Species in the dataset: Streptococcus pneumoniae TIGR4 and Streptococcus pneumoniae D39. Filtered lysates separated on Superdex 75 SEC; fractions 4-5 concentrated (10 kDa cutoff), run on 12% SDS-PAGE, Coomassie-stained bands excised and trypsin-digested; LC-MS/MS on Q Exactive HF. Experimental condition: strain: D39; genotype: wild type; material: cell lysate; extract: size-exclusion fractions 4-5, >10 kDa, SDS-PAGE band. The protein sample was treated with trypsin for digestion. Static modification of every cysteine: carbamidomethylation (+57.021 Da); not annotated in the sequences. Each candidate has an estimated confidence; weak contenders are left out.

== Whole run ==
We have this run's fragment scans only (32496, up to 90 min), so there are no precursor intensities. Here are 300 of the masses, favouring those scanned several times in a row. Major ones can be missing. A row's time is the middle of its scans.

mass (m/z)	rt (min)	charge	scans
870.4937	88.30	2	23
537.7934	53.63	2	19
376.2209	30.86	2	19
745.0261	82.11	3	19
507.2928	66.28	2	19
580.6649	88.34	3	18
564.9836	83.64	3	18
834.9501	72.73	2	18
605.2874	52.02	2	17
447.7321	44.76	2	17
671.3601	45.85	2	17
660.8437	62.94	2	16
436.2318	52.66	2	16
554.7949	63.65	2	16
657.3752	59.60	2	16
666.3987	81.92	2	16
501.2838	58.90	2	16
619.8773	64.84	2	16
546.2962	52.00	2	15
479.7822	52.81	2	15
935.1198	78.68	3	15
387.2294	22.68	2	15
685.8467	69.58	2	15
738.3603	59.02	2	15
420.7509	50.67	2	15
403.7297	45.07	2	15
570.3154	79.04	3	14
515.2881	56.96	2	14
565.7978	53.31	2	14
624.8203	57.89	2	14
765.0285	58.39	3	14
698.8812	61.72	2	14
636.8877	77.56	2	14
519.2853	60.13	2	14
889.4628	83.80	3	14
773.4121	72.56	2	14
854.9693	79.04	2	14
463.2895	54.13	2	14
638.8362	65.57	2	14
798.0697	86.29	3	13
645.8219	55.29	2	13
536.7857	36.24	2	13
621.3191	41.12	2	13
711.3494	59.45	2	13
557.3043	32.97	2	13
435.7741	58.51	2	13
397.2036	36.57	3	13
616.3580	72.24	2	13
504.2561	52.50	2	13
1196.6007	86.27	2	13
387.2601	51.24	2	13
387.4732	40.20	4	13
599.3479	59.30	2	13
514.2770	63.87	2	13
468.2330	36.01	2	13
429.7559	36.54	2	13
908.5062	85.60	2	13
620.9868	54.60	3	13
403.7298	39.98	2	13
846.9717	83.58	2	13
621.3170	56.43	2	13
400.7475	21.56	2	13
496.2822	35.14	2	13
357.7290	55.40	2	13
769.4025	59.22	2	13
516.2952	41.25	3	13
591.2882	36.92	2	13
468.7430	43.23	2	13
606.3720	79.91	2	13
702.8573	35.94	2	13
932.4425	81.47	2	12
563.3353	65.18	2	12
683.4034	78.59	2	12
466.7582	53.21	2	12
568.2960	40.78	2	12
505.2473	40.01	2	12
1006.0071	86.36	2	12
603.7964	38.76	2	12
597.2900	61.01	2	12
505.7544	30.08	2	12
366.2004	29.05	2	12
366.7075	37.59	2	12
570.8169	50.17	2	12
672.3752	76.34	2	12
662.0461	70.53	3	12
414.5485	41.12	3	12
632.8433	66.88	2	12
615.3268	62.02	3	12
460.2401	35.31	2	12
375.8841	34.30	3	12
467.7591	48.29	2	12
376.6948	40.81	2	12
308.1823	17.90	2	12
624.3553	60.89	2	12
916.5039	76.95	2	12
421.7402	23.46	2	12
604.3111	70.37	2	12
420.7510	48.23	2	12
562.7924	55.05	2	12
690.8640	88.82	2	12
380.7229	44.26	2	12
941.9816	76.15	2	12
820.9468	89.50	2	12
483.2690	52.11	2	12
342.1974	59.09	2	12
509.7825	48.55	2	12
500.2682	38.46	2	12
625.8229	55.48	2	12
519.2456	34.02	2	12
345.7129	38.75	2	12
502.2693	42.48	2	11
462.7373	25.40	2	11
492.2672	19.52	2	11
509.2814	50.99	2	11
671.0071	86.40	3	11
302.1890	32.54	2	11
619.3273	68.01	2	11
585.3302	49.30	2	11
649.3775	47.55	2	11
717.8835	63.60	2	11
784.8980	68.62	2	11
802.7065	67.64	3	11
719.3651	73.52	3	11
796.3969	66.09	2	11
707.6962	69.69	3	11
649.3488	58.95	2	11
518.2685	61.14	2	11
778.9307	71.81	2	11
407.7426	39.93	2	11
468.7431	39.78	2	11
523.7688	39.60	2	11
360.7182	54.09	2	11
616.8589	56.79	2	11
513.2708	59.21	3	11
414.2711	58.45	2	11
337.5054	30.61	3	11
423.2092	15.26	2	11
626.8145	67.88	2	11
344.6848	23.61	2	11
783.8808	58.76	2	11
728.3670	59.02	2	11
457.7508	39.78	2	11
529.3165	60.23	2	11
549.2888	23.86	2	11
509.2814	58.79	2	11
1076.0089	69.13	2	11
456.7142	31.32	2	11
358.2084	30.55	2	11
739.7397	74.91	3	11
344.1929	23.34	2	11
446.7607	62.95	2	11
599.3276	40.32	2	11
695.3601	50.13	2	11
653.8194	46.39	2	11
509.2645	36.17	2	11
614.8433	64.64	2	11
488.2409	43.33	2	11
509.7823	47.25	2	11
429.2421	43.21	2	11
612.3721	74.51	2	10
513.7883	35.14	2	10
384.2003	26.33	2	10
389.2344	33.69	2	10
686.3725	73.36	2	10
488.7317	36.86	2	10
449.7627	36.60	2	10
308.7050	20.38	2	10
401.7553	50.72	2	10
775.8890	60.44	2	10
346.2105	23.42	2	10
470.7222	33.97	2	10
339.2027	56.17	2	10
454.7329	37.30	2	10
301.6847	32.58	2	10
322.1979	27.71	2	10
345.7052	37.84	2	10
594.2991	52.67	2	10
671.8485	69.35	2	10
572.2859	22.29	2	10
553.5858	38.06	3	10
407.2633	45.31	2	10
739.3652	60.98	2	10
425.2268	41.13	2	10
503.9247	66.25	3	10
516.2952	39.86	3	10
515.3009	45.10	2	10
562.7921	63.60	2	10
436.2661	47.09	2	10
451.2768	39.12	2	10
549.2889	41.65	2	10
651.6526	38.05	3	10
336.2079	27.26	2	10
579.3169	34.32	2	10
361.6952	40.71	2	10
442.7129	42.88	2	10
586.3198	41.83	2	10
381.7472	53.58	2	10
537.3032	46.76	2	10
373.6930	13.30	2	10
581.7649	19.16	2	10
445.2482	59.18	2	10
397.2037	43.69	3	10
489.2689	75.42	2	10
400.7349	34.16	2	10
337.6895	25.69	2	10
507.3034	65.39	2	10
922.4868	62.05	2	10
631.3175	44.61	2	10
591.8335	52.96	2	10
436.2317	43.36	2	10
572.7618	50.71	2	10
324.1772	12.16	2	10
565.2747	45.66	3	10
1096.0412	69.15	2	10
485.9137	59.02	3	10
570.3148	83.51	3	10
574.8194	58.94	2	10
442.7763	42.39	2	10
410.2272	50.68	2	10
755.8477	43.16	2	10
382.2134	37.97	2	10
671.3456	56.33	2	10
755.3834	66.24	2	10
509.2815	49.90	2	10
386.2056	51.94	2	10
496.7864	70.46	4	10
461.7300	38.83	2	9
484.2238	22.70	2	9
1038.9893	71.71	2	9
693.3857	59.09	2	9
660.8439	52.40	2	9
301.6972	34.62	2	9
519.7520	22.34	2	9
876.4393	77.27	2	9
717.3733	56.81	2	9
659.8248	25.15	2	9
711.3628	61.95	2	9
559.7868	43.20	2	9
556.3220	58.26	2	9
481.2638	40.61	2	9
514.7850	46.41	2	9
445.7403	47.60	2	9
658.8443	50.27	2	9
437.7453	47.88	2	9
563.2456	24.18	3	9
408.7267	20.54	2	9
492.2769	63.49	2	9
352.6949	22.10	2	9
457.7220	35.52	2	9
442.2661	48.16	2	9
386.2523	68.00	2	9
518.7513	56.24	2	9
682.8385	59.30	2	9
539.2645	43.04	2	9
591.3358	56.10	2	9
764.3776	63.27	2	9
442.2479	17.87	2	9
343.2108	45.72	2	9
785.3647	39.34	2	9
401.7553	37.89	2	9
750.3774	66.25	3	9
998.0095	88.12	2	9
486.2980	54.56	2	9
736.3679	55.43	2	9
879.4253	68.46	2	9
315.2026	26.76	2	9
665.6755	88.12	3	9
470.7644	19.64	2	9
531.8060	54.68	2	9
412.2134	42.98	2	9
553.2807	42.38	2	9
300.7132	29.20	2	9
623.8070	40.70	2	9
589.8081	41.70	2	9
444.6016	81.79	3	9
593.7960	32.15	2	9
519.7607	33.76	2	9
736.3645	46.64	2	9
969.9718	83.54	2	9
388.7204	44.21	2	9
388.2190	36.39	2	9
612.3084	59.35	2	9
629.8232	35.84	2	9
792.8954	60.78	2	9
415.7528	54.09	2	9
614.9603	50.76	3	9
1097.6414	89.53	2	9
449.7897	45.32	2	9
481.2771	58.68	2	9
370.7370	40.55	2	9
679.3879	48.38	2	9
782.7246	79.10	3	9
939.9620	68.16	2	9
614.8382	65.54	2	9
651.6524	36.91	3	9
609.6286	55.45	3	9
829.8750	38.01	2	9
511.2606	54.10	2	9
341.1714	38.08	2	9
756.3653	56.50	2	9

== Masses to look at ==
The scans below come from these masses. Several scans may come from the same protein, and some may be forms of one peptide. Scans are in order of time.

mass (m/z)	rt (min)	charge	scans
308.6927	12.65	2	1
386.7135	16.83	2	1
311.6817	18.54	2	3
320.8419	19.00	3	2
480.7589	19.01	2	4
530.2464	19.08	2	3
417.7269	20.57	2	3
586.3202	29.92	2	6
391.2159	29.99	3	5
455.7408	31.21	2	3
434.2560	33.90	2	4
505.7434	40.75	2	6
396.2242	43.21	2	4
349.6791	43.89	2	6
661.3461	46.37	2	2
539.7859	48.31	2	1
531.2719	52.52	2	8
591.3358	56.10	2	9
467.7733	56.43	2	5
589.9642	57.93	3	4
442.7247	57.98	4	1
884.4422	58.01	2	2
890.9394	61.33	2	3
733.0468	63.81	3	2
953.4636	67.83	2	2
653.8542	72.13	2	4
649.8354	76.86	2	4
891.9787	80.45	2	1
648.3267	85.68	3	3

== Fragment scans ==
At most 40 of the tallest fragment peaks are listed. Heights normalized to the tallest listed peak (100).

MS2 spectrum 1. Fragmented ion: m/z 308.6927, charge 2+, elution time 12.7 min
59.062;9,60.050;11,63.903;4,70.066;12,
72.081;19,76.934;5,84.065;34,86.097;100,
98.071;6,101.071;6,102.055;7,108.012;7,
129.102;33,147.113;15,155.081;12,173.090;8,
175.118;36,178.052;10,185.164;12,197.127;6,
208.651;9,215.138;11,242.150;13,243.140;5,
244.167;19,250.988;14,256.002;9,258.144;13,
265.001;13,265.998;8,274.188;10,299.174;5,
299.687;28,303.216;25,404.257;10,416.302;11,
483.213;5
Hits: no reliable match

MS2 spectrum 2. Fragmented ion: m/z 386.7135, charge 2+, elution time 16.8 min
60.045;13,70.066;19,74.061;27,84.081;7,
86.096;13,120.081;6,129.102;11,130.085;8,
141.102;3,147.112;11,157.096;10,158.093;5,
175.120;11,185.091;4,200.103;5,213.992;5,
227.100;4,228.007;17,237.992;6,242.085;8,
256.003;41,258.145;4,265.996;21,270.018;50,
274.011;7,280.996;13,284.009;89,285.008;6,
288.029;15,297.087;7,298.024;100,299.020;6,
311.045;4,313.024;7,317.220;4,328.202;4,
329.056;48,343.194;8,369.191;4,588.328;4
Hits:
#1 SPAQIEK - 0.90
Protein: Acetoin dehydrogenase complex, E2 component, dihydrolipoamide acetyltransferase, putative (SPD_1026, A0A0H2ZLY0)
Ion assignments:
60.045 → a1
70.066 → immonium P
84.081 → immonium K-NH3
86.096 → immonium L/I
129.102 → y1-H2O
130.085 → y1-NH3
147.112 → y1
157.096 → a2
185.091 → b2
258.145 → y2-H2O
343.194 → y6(2+)
588.328 → y5

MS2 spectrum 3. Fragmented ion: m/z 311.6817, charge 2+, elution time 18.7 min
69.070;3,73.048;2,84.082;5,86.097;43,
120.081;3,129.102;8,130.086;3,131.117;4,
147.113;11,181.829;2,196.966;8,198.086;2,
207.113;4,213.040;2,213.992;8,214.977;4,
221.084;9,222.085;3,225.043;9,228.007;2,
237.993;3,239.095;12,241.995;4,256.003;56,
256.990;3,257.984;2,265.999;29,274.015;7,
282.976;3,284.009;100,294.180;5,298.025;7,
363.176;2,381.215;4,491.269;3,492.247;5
Hits: not identified

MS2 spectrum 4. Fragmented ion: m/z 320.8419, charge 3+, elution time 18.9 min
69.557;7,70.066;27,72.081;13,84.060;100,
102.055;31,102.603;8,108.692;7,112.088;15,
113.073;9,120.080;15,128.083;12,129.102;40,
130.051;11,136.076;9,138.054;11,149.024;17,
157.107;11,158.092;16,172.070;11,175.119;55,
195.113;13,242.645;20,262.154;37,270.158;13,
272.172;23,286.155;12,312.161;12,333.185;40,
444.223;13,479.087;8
Hits:
#1 KIQEEASR - 0.90
Protein: Probable nitronate monooxygenase (fabK, A0A0H2ZNM6)
Ion assignments:
102.055 → immonium E
112.088 → immonium R-NH3
157.107 → y1-H2O
158.092 → y1-NH3
175.119 → y1
262.154 → y2
333.185 → y3
444.223 → y4-H2O

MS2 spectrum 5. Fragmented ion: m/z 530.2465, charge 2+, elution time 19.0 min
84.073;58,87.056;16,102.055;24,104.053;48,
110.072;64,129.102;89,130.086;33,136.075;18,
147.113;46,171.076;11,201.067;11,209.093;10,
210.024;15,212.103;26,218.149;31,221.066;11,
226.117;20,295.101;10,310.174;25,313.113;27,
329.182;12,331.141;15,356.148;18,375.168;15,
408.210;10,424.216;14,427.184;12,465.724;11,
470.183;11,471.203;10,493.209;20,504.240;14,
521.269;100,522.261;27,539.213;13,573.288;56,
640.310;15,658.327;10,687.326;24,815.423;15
Hits:
#1 ESNAHPNYK - 0.99
Protein: Probable nitronate monooxygenase (fabK, A0A0H2ZNM6)
Ion assignments:
87.056 → immonium N
102.055 → a1
110.072 → immonium H
129.102 → y1-H2O
130.086 → y1-NH3
136.075 → immonium Y
147.113 → y1
310.174 → y2
313.113 → b3-H2O
424.216 → y3
465.724 → y8(2+)
504.240 → y4-NH3
521.269 → y4
539.213 → b5
658.327 → y5

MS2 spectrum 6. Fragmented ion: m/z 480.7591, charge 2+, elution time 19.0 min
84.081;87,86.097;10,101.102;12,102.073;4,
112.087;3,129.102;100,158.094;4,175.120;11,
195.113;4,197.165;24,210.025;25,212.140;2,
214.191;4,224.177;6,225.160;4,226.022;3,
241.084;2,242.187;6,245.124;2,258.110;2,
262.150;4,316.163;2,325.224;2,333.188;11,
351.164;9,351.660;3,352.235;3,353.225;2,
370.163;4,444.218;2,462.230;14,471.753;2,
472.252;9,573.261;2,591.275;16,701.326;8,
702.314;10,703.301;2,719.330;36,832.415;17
Same neutral mass as scan 4, in a different charge state and at about the same time. The peaks in common include that scan's y1, y2 and y3.
Hits:
#1 KIQEEASR - 0.99
Protein: Probable nitronate monooxygenase (fabK, A0A0H2ZNM6)
Ion assignments:
84.081 → immonium K-NH3
86.097 → immonium L/I
112.087 → immonium R-NH3
158.094 → y1-NH3
175.120 → y1
214.191 → a2
224.177 → b2-H2O
225.160 → b2-NH3
242.187 → b2
245.124 → y2-NH3
258.110 → QE internal
262.150 → y2
316.163 → y3-NH3
333.188 → y3
351.164 → y6-H2O(2+)
351.660 → y6-NH3(2+)
352.235 → b3-H2O
444.218 → y4-H2O
462.230 → y4
471.753 → prec-H2O(2+)
472.252 → prec-NH3(2+)
573.261 → y5-H2O
591.275 → y5
701.326 → y6-H2O
702.314 → y6-NH3
719.330 → y6
832.415 → y7

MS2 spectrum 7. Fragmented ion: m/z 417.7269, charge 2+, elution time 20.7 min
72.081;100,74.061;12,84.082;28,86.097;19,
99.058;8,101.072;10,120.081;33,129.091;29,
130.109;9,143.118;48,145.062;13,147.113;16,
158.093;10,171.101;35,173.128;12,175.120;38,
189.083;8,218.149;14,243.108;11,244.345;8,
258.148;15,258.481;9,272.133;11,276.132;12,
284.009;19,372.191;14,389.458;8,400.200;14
Hits: unidentified

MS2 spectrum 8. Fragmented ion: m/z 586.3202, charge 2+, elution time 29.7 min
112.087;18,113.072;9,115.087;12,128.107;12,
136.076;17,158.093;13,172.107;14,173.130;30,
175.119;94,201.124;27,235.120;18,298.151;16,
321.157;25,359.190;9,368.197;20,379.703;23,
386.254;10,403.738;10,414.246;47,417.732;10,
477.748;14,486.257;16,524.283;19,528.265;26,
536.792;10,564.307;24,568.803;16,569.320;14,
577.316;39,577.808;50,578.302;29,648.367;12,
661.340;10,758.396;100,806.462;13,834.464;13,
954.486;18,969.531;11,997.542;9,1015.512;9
Hits:
#1 VTGRPHSVYR - 0.99
Protein: Small ribosomal subunit protein uS14 (rpsN, Q04MM3)
Ion assignments:
112.087 → immonium R-NH3
136.076 → immonium Y
158.093 → y1-NH3
173.130 → a2
175.119 → y1
201.124 → b2
235.120 → PH internal
321.157 → y2-NH3
359.190 → b7-H2O(2+)
368.197 → b7(2+)
379.703 → y6(2+)
386.254 → a4
414.246 → b4
417.732 → b8(2+)
477.748 → y8-NH3(2+)
486.257 → y8(2+)
524.283 → y4
528.265 → y9-NH3(2+)
536.792 → y9(2+)
577.316 → prec-H2O(2+)
577.808 → prec-NH3(2+)
648.367 → b6
661.340 → y5
758.396 → y6
806.462 → a8
834.464 → b8
954.486 → y8-NH3

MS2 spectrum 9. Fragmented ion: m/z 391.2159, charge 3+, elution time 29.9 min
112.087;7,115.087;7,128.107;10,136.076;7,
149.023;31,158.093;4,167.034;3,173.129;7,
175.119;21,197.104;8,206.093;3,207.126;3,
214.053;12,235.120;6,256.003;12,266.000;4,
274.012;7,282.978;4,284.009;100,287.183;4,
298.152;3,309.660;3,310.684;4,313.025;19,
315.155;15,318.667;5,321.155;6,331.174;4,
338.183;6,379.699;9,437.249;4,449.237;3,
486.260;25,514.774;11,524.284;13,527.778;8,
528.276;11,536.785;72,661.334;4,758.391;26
Same neutral mass as scan 8, at another charge and at about the same time. Shared peaks include that scan's y1, y4, y5, y6, y6(2+), y8(2+) and y9(2+).
Hits:
#1 VTGRPHSVYR - 0.99
Protein: Small ribosomal subunit protein uS14 (rpsN, Q04MM3)
Ion assignments:
112.087 → immonium R-NH3
136.076 → immonium Y
158.093 → y1-NH3
173.129 → a2
175.119 → y1
235.120 → PH internal
321.155 → y2-NH3
331.174 → y5(2+)
338.183 → y2
379.699 → y6(2+)
437.249 → y3
449.237 → y7-NH3(2+)
486.260 → y8(2+)
524.284 → y4
527.778 → y9-H2O(2+)
528.276 → y9-NH3(2+)
536.785 → y9(2+)
661.334 → y5
758.391 → y6

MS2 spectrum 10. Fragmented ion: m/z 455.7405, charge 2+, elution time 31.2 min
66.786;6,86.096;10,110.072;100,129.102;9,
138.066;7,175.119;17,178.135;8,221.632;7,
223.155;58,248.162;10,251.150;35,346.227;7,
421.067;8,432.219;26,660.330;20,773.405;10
Hits:
#1 HLIDQER - 0.99
Protein: ATP synthase epsilon chain (atpC, Q04N64)
Ion assignments:
86.096 → immonium L/I
110.072 → immonium H
175.119 → y1
223.155 → a2
251.150 → b2
346.227 → b3-H2O
432.219 → y3
660.330 → y5

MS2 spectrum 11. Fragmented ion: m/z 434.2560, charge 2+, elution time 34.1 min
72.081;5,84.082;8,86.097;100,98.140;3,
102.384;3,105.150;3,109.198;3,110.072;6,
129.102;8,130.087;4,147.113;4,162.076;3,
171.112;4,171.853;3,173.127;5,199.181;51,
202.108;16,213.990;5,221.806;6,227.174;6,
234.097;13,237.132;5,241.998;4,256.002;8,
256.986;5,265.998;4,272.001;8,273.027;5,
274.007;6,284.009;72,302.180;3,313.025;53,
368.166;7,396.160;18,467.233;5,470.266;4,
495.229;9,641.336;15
Hits:
#1 LLGNSHVK - 0.80
Protein: Glycosyl transferase, group 2 family protein (cps2F, A0A0H2ZPF7), if the peptide is right
Ion assignments:
72.081 → immonium V
84.082 → immonium K-NH3
86.097 → immonium L/I
110.072 → immonium H
129.102 → y1-H2O
130.087 → y1-NH3
147.113 → y1
199.181 → a2
227.174 → b2
396.160 → GNSH internal
470.266 → y4
641.336 → y6

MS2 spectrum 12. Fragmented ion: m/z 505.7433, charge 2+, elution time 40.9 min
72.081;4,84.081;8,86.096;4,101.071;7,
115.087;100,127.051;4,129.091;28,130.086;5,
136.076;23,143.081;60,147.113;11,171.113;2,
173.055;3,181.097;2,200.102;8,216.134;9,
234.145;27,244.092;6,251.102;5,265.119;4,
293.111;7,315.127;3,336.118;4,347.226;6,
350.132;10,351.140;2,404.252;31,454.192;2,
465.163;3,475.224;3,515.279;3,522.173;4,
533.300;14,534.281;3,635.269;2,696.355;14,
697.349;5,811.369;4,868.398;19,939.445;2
Hits:
#1 AAGDYEGLSK - 0.99
Protein: Small ribosomal subunit protein uS14 (rpsN, Q04MM3)
Ion assignments:
84.081 → immonium K-NH3
86.096 → immonium L/I
115.087 → a2
130.086 → y1-NH3
136.076 → immonium Y
143.081 → b2
147.113 → y1
171.113 → GL internal
173.055 → GD internal
200.102 → b3
216.134 → y2-H2O
234.145 → y2
244.092 → AGD internal
265.119 → YE-CO internal
293.111 → YE internal
315.127 → b4
336.118 → GDY internal
347.226 → y3
350.132 → YEG internal
404.252 → y4
465.163 → GDYE internal
515.279 → y5-H2O
533.300 → y5
696.355 → y6
811.369 → y7
868.398 → y8
939.445 → y9

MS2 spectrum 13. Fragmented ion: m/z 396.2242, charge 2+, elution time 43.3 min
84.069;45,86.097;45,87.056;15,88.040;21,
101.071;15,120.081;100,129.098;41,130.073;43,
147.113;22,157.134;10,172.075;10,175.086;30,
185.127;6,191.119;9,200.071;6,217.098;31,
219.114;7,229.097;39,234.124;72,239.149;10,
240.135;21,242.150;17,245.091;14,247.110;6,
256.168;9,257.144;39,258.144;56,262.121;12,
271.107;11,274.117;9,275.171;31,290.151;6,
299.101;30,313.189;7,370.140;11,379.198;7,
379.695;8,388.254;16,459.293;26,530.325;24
Hits:
#1 NFAAIQK - 0.99
Protein: Glycosyl transferase, group 2 family protein (cps2F, A0A0H2ZPF7)
Ion assignments:
86.097 → immonium L/I
87.056 → a1
101.071 → immonium Q
120.081 → immonium F
147.113 → y1
157.134 → AI-CO internal
185.127 → AI internal
191.119 → FA-CO internal
219.114 → FA internal
234.124 → a2
242.150 → IQ internal
245.091 → b2-NH3
256.168 → AAI internal
258.144 → y2-NH3
262.121 → b2
275.171 → y2
290.151 → FAA internal
313.189 → AIQ internal
388.254 → y3
459.293 → y4
530.325 → y5

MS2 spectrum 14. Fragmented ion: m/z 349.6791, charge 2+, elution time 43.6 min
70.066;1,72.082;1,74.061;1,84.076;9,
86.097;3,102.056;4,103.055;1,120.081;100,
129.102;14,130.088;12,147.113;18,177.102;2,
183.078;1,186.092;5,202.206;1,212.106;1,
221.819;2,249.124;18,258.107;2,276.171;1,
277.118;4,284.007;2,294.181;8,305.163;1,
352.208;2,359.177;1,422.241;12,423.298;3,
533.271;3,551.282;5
Hits: unknown

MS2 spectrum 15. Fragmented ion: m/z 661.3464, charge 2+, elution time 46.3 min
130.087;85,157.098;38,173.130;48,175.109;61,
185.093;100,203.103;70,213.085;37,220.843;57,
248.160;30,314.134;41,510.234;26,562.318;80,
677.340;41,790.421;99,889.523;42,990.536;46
Hits:
#1 TTETVLDSQVTK - 0.99
Protein: Beta-N-acetylhexosaminidase (strH, P49610)
Ion assignments:
130.087 → y1-NH3
175.109 → a2
185.093 → b2-H2O
203.103 → b2
248.160 → y2
314.134 → b3-H2O
562.318 → y5
677.340 → y6
790.421 → y7
990.536 → y9

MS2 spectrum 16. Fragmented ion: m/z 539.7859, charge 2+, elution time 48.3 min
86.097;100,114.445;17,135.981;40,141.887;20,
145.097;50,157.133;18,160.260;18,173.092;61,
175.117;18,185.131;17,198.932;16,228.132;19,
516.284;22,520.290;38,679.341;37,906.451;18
Hits:
#1 TALNYNLNR - 0.99
Protein: Beta-N-acetylhexosaminidase (strH, P49610)
Ion assignments:
86.097 → immonium L/I
145.097 → a2
173.092 → b2
175.117 → y1
228.132 → LN internal
516.284 → y4
679.341 → y5

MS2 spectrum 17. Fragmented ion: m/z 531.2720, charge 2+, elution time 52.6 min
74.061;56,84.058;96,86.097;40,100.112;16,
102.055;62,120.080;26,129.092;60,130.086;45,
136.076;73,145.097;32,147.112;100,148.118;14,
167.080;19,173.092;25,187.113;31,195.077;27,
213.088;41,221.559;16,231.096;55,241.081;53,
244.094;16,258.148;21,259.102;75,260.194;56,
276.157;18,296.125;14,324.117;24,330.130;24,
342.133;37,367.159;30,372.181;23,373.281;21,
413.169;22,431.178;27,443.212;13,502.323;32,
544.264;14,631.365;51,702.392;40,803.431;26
Hits:
#1 EETAEEILK - 0.99
Protein: Probable nitronate monooxygenase (fabK, A0A0H2ZNM6)
Ion assignments:
74.061 → immonium T
86.097 → immonium L/I
102.055 → a1
130.086 → y1-NH3
145.097 → TA-CO internal
147.112 → y1
173.092 → TA internal
231.096 → a2
241.081 → b2-H2O
260.194 → y2
330.130 → AEE internal
342.133 → b3-H2O
373.281 → y3
413.169 → b4-H2O
431.178 → b4
443.212 → AEEI internal
502.323 → y4
631.365 → y5
702.392 → y6

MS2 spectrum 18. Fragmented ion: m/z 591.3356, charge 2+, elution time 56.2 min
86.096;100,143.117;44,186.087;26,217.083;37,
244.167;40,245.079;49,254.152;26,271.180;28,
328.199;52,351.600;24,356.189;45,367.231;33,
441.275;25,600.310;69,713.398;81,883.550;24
Hits:
#1 AGGLGIIGGGNAPK - 0.90
Protein: Probable nitronate monooxygenase (fabK, A0A0H2ZNM6)
Ion assignments:
86.096 → immonium L/I
186.087 → b3
244.167 → y2
328.199 → a5
356.189 → b5
600.310 → y7
713.398 → y8

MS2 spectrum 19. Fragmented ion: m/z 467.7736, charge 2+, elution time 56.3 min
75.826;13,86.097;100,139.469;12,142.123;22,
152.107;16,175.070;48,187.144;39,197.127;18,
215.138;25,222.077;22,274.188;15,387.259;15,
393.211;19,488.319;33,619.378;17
Hits:
#1 LTTMTLVR - 0.90
Protein: Probable nitronate monooxygenase (fabK, A0A0H2ZNM6)
Ion assignments:
86.097 → immonium L/I
187.144 → a2
197.127 → b2-H2O
215.138 → b2
274.188 → y2
488.319 → y4

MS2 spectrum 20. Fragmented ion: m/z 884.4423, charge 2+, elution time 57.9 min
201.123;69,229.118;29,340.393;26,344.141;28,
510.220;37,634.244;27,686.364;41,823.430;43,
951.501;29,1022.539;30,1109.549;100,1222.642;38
Hits:
#1 DIDTTISAQHFGHAVR - 0.99
Protein: Probable nitronate monooxygenase (fabK, A0A0H2ZNM6)
Ion assignments:
201.123 → a2
229.118 → b2
344.141 → b3
686.364 → y6
823.430 → y7
951.501 → y8
1022.539 → y9
1109.549 → y10
1222.642 → y11

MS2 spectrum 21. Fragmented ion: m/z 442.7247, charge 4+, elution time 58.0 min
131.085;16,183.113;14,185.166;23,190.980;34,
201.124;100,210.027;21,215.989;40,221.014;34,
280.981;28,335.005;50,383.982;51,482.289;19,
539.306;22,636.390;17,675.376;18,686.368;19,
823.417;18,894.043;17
Hits:
#1 DIDTTISAQHFGHAVR - 0.90
Protein: Probable nitronate monooxygenase (fabK, A0A0H2ZNM6)
Ion assignments:
201.124 → a2
482.289 → y4
539.306 → y5
686.368 → y6
823.417 → y7

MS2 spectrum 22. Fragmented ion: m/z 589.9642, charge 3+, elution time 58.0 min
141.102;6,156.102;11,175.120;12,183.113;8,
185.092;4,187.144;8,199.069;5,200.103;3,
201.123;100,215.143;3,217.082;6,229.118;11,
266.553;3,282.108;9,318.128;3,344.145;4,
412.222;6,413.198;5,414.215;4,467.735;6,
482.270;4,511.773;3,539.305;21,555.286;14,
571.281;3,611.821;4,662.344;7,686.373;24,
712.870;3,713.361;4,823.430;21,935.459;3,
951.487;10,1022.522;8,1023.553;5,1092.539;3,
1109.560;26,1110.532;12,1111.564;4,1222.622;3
The same neutral mass as scan 20, at another charge and at about the same time. The peaks in common include scan 20's b2, b3, y6, y7, y8, y9, y10 and y11.
Hits:
#1 DIDTTISAQHFGHAVR - 0.99
Protein: Probable nitronate monooxygenase (fabK, A0A0H2ZNM6)
Ion assignments:
175.120 → y1
199.069 → DT-H2O internal
200.103 → AQ internal
201.123 → a2
217.082 → DT internal
229.118 → b2
318.128 → DTT internal
344.145 → b3
412.222 → y7(2+)
467.735 → y8-NH3(2+)
511.773 → y9(2+)
539.305 → y5
555.286 → y10(2+)
611.821 → y11(2+)
662.344 → y12(2+)
686.373 → y6
712.870 → y13(2+)
823.430 → y7
951.487 → y8
1022.522 → y9
1092.539 → y10-NH3
1109.560 → y10
1222.622 → y11

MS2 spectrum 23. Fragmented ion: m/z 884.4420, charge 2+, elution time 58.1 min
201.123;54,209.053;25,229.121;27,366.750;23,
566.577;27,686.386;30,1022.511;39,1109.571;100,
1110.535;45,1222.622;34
Same precursor as scan 20 and at about the same time. Recurring here: that scan's b2, y10 and y11.
Hits:
#1 DIDTTISAQHFGHAVR - 0.90
Protein: Probable nitronate monooxygenase (fabK, A0A0H2ZNM6)
Ion assignments:
201.123 → a2
229.121 → b2
686.386 → y6
1022.511 → y9
1109.571 → y10
1222.622 → y11

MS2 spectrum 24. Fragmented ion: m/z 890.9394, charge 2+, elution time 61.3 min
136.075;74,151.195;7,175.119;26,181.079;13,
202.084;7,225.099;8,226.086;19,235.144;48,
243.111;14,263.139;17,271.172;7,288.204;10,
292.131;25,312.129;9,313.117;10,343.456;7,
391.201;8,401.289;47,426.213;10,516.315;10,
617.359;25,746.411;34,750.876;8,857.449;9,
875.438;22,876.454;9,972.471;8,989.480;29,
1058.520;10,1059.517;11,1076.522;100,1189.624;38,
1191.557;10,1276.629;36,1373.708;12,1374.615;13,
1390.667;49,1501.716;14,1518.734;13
Hits:
#1 VYQNSLSNEETDIIR - 0.99
Protein: Glycosyl transferase, group 2 family protein (cps2F, A0A0H2ZPF7)
Ion assignments:
136.075 → immonium Y
175.119 → y1
202.084 → NS internal
235.144 → a2
243.111 → QN internal
263.139 → b2
271.172 → y2-NH3
288.204 → y2
292.131 → YQ internal
391.201 → b3
401.289 → y3
516.315 → y4
617.359 → y5
746.411 → y6
750.876 → y13-H2O(2+)
857.449 → y7-H2O
875.438 → y7
972.471 → y8-NH3
989.480 → y8
1058.520 → y9-H2O
1059.517 → y9-H2O 13C
1076.522 → y9
1189.624 → y10
1276.629 → y11
1390.667 → y12
1501.716 → y13-NH3
1518.734 → y13

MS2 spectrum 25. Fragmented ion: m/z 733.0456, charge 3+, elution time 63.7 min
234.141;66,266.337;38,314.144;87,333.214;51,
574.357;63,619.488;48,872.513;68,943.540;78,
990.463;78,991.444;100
Hits:
#1 AVVHGDVEGGSVM[+15.9949]AGQIAGLVSK - 0.60
Protein: Probable nitronate monooxygenase (fabK, A0A0H2ZNM6), if the peptide is right
Ion assignments:
234.141 → y2
333.214 → y3
574.357 → y6
872.513 → y9
943.540 → y10
990.463 → b11-H2O

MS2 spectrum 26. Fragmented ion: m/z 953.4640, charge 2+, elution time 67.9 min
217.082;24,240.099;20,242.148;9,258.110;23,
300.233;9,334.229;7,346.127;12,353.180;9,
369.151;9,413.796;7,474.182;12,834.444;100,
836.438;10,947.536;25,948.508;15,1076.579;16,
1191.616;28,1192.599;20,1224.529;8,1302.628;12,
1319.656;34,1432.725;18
Hits:
#1 SEEQLQDELPYNAITR - 0.99
Protein: Global transcriptional regulator CodY (codY, Q97PM1)
Ion assignments:
217.082 → b2
240.099 → EQ-H2O internal
258.110 → EQ internal
346.127 → b3
474.182 → b4
834.444 → y7
947.536 → y8
1076.579 → y9
1191.616 → y10
1302.628 → y11-NH3
1319.656 → y11
1432.725 → y12

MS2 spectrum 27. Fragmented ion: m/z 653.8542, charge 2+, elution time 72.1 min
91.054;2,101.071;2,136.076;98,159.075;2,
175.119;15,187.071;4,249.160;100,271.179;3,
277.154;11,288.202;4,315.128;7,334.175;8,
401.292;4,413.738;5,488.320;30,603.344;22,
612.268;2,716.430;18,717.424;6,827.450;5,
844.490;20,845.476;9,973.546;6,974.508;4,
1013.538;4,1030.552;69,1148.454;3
Hits:
#1 YIGEQIDSILR - 0.99
Protein: Glycosyl transferase, group 2 family protein (cps2F, A0A0H2ZPF7)
Ion assignments:
101.071 → immonium Q
136.076 → immonium Y
159.075 → GE-CO internal
175.119 → y1
187.071 → GE internal
249.160 → a2
271.179 → y2-NH3
277.154 → b2
288.202 → y2
315.128 → GEQ internal
334.175 → b3
401.292 → y3
413.738 → y7-H2O(2+)
488.320 → y4
603.344 → y5
716.430 → y6
827.450 → y7-NH3
844.490 → y7
973.546 → y8
1013.538 → y9-NH3
1030.552 → y9

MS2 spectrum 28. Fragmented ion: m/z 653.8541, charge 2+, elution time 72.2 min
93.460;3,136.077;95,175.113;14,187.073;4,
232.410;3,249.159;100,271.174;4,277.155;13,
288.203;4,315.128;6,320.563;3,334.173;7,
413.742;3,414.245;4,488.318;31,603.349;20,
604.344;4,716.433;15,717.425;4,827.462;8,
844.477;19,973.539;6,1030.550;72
Same precursor as scan 27 and at about the same time. Recurring here: scan 27's b3, y2, y4, y5, y6, y7, y8 and y9.
Hits:
#1 YIGEQIDSILR - 0.99
Protein: Glycosyl transferase, group 2 family protein (cps2F, A0A0H2ZPF7)
Ion assignments:
136.077 → immonium Y
187.073 → GE internal
249.159 → a2
271.174 → y2-NH3
277.155 → b2
288.203 → y2
315.128 → GEQ internal
334.173 → b3
413.742 → y7-H2O(2+)
414.245 → y7-H2O(2+) 13C
488.318 → y4
603.349 → y5
716.433 → y6
827.462 → y7-NH3
844.477 → y7
973.539 → y8
1030.550 → y9

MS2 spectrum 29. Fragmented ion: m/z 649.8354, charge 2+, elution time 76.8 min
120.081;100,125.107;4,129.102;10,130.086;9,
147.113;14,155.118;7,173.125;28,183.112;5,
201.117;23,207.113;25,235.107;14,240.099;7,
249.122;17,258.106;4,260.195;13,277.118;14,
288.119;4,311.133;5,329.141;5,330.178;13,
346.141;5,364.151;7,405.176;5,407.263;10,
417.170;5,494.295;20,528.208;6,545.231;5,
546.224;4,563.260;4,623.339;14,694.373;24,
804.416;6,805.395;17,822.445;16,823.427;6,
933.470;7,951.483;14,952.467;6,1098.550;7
Hits:
#1 LSFEQAESFLK - 0.99
Protein: Glycosyl transferase, group 2 family protein (cps2F, A0A0H2ZPF7)
Ion assignments:
120.081 → immonium F
129.102 → y1-H2O
130.086 → y1-NH3
147.113 → y1
183.112 → b2-H2O
207.113 → SF-CO internal
235.107 → SF internal
240.099 → EQ-H2O internal
249.122 → FE-CO internal
258.106 → EQ internal
260.195 → y2
277.118 → FE internal
288.119 → AES internal
330.178 → b3-H2O
346.141 → SFE-H2O internal
364.151 → SFE internal
405.176 → FEQ internal
407.263 → y3
494.295 → y4
623.339 → y5
694.373 → y6
804.416 → y7-H2O
805.395 → y7-NH3
822.445 → y7
933.470 → y8-H2O
951.483 → y8
1098.550 → y9

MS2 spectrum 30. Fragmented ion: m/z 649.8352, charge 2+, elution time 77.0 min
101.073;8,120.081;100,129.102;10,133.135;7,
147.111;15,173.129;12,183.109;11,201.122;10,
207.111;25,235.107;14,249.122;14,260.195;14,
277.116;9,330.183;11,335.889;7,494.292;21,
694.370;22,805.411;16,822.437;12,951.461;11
The same precursor as scan 29 and at about the same time. The peaks in common include that scan's y1, y2, y4, y6 and y7.
Hits:
#1 LSFEQAESFLK - 0.99
Protein: Glycosyl transferase, group 2 family protein (cps2F, A0A0H2ZPF7)
Ion assignments:
120.081 → immonium F
129.102 → y1-H2O
147.111 → y1
173.129 → a2
183.109 → b2-H2O
201.122 → b2
207.111 → SF-CO internal
235.107 → SF internal
249.122 → FE-CO internal
260.195 → y2
277.116 → FE internal
330.183 → b3-H2O
494.292 → y4
694.370 → y6
805.411 → y7-NH3
822.437 → y7
951.461 → y8

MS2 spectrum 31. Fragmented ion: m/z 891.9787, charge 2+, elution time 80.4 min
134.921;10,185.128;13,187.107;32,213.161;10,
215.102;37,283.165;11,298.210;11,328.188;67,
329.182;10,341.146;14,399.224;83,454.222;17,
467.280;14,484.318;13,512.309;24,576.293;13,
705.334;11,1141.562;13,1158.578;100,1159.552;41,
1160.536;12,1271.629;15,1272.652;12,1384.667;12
Hits:
#1 DVLALLPENIENDSIK - 0.90
Protein: Acetoin dehydrogenase complex, E2 component, dihydrolipoamide acetyltransferase, putative (SPD_1026, A0A0H2ZLY0)
Ion assignments:
185.128 → LA internal
187.107 → a2
213.161 → VL internal
215.102 → b2
298.210 → LAL internal
328.188 → b3
341.146 → PEN internal
399.224 → b4
512.309 → b5
576.293 → y5
705.334 → y6
1158.578 → y10
1271.629 → y11

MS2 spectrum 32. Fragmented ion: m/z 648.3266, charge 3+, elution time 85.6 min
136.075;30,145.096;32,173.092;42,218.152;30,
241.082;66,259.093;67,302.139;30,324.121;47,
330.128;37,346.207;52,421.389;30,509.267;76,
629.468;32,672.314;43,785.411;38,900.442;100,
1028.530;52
Hits:
#1 EETAEEILKDLYYGAAK - 0.99
Protein: Probable nitronate monooxygenase (fabK, A0A0H2ZNM6)
Ion assignments:
136.075 → immonium Y
145.096 → y3(2+)
173.092 → TA internal
218.152 → y2
241.082 → b2-H2O
259.093 → b2
330.128 → AEE internal
346.207 → y4
509.267 → y5
785.411 → y7
900.442 → y8
1028.530 → y9

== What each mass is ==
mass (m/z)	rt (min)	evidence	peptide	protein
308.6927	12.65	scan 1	unassigned	-
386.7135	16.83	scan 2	SPAQIEK	Acetoin dehydrogenase complex, E2 component, dihydrolipoamide acetyltransferase, putative (A0A0H2ZLY0)
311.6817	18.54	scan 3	unassigned	-
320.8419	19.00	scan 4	KIQEEASR	fabK
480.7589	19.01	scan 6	KIQEEASR	fabK
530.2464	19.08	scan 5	ESNAHPNYK	fabK
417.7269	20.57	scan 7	unassigned	-
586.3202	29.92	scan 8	VTGRPHSVYR	rpsN
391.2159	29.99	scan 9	VTGRPHSVYR	rpsN
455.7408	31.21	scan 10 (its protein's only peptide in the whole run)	HLIDQER	atpC (rests on one peptide)
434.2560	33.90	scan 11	LLGNSHVK (uncertain)	cps2F, if the peptide is right
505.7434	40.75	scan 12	AAGDYEGLSK	rpsN
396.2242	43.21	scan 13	NFAAIQK	cps2F
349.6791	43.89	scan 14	unassigned	-
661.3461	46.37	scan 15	TTETVLDSQVTK	strH
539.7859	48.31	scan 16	TALNYNLNR	strH
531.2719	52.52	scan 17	EETAEEILK	fabK
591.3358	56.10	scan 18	AGGLGIIGGGNAPK	fabK
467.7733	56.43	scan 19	LTTMTLVR	fabK
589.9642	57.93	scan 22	DIDTTISAQHFGHAVR	fabK
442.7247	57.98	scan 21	DIDTTISAQHFGHAVR	fabK
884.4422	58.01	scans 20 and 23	DIDTTISAQHFGHAVR	fabK
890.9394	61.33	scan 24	VYQNSLSNEETDIIR	cps2F
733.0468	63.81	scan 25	AVVHGDVEGGSVM[+15.9949]AGQIAGLVSK (uncertain)	fabK, if the peptide is right
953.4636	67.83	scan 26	SEEQLQDELPYNAITR	codY
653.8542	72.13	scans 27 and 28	YIGEQIDSILR	cps2F
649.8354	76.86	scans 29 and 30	LSFEQAESFLK	cps2F
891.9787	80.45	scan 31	DVLALLPENIENDSIK	Acetoin dehydrogenase complex, E2 component, dihydrolipoamide acetyltransferase, putative (A0A0H2ZLY0)
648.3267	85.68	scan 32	EETAEEILKDLYYGAAK	fabK

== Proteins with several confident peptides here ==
- Scans 2 and 31: 2 peptides of Acetoin dehydrogenase complex, E2 component, dihydrolipoamide acetyltransferase, putative (SPD_1026, A0A0H2ZLY0). These scans cover residues 82-104 of its 347 residues.
- Scans 4, 5, 6, 17, 18, 19, 20, 21, 22, 23 and 32: 7 peptides of Probable nitronate monooxygenase (fabK, A0A0H2ZNM6). These scans cover residues 35-48, 148-155, 199-207, 215-230 and 292-316 of its 324 residues. Scan 25 may belong here too.
- Scans 8, 9 and 12: 2 peptides of Small ribosomal subunit protein uS14 (rpsN, Q04MM3). These scans cover residues 29-38 and 54-63 of its 89 residues.
- Scans 13, 24, 27, 28, 29 and 30: 4 peptides of Glycosyl transferase, group 2 family protein (cps2F, A0A0H2ZPF7). These scans cover residues 18-28, 78-84 and 252-277 of its 314 residues. Scan 11 may belong here too.
- Scans 15 and 16: 2 peptides of Beta-N-acetylhexosaminidase (strH, P49610). These scans cover residues 1013-1021 and 1114-1125 of its 1312 residues.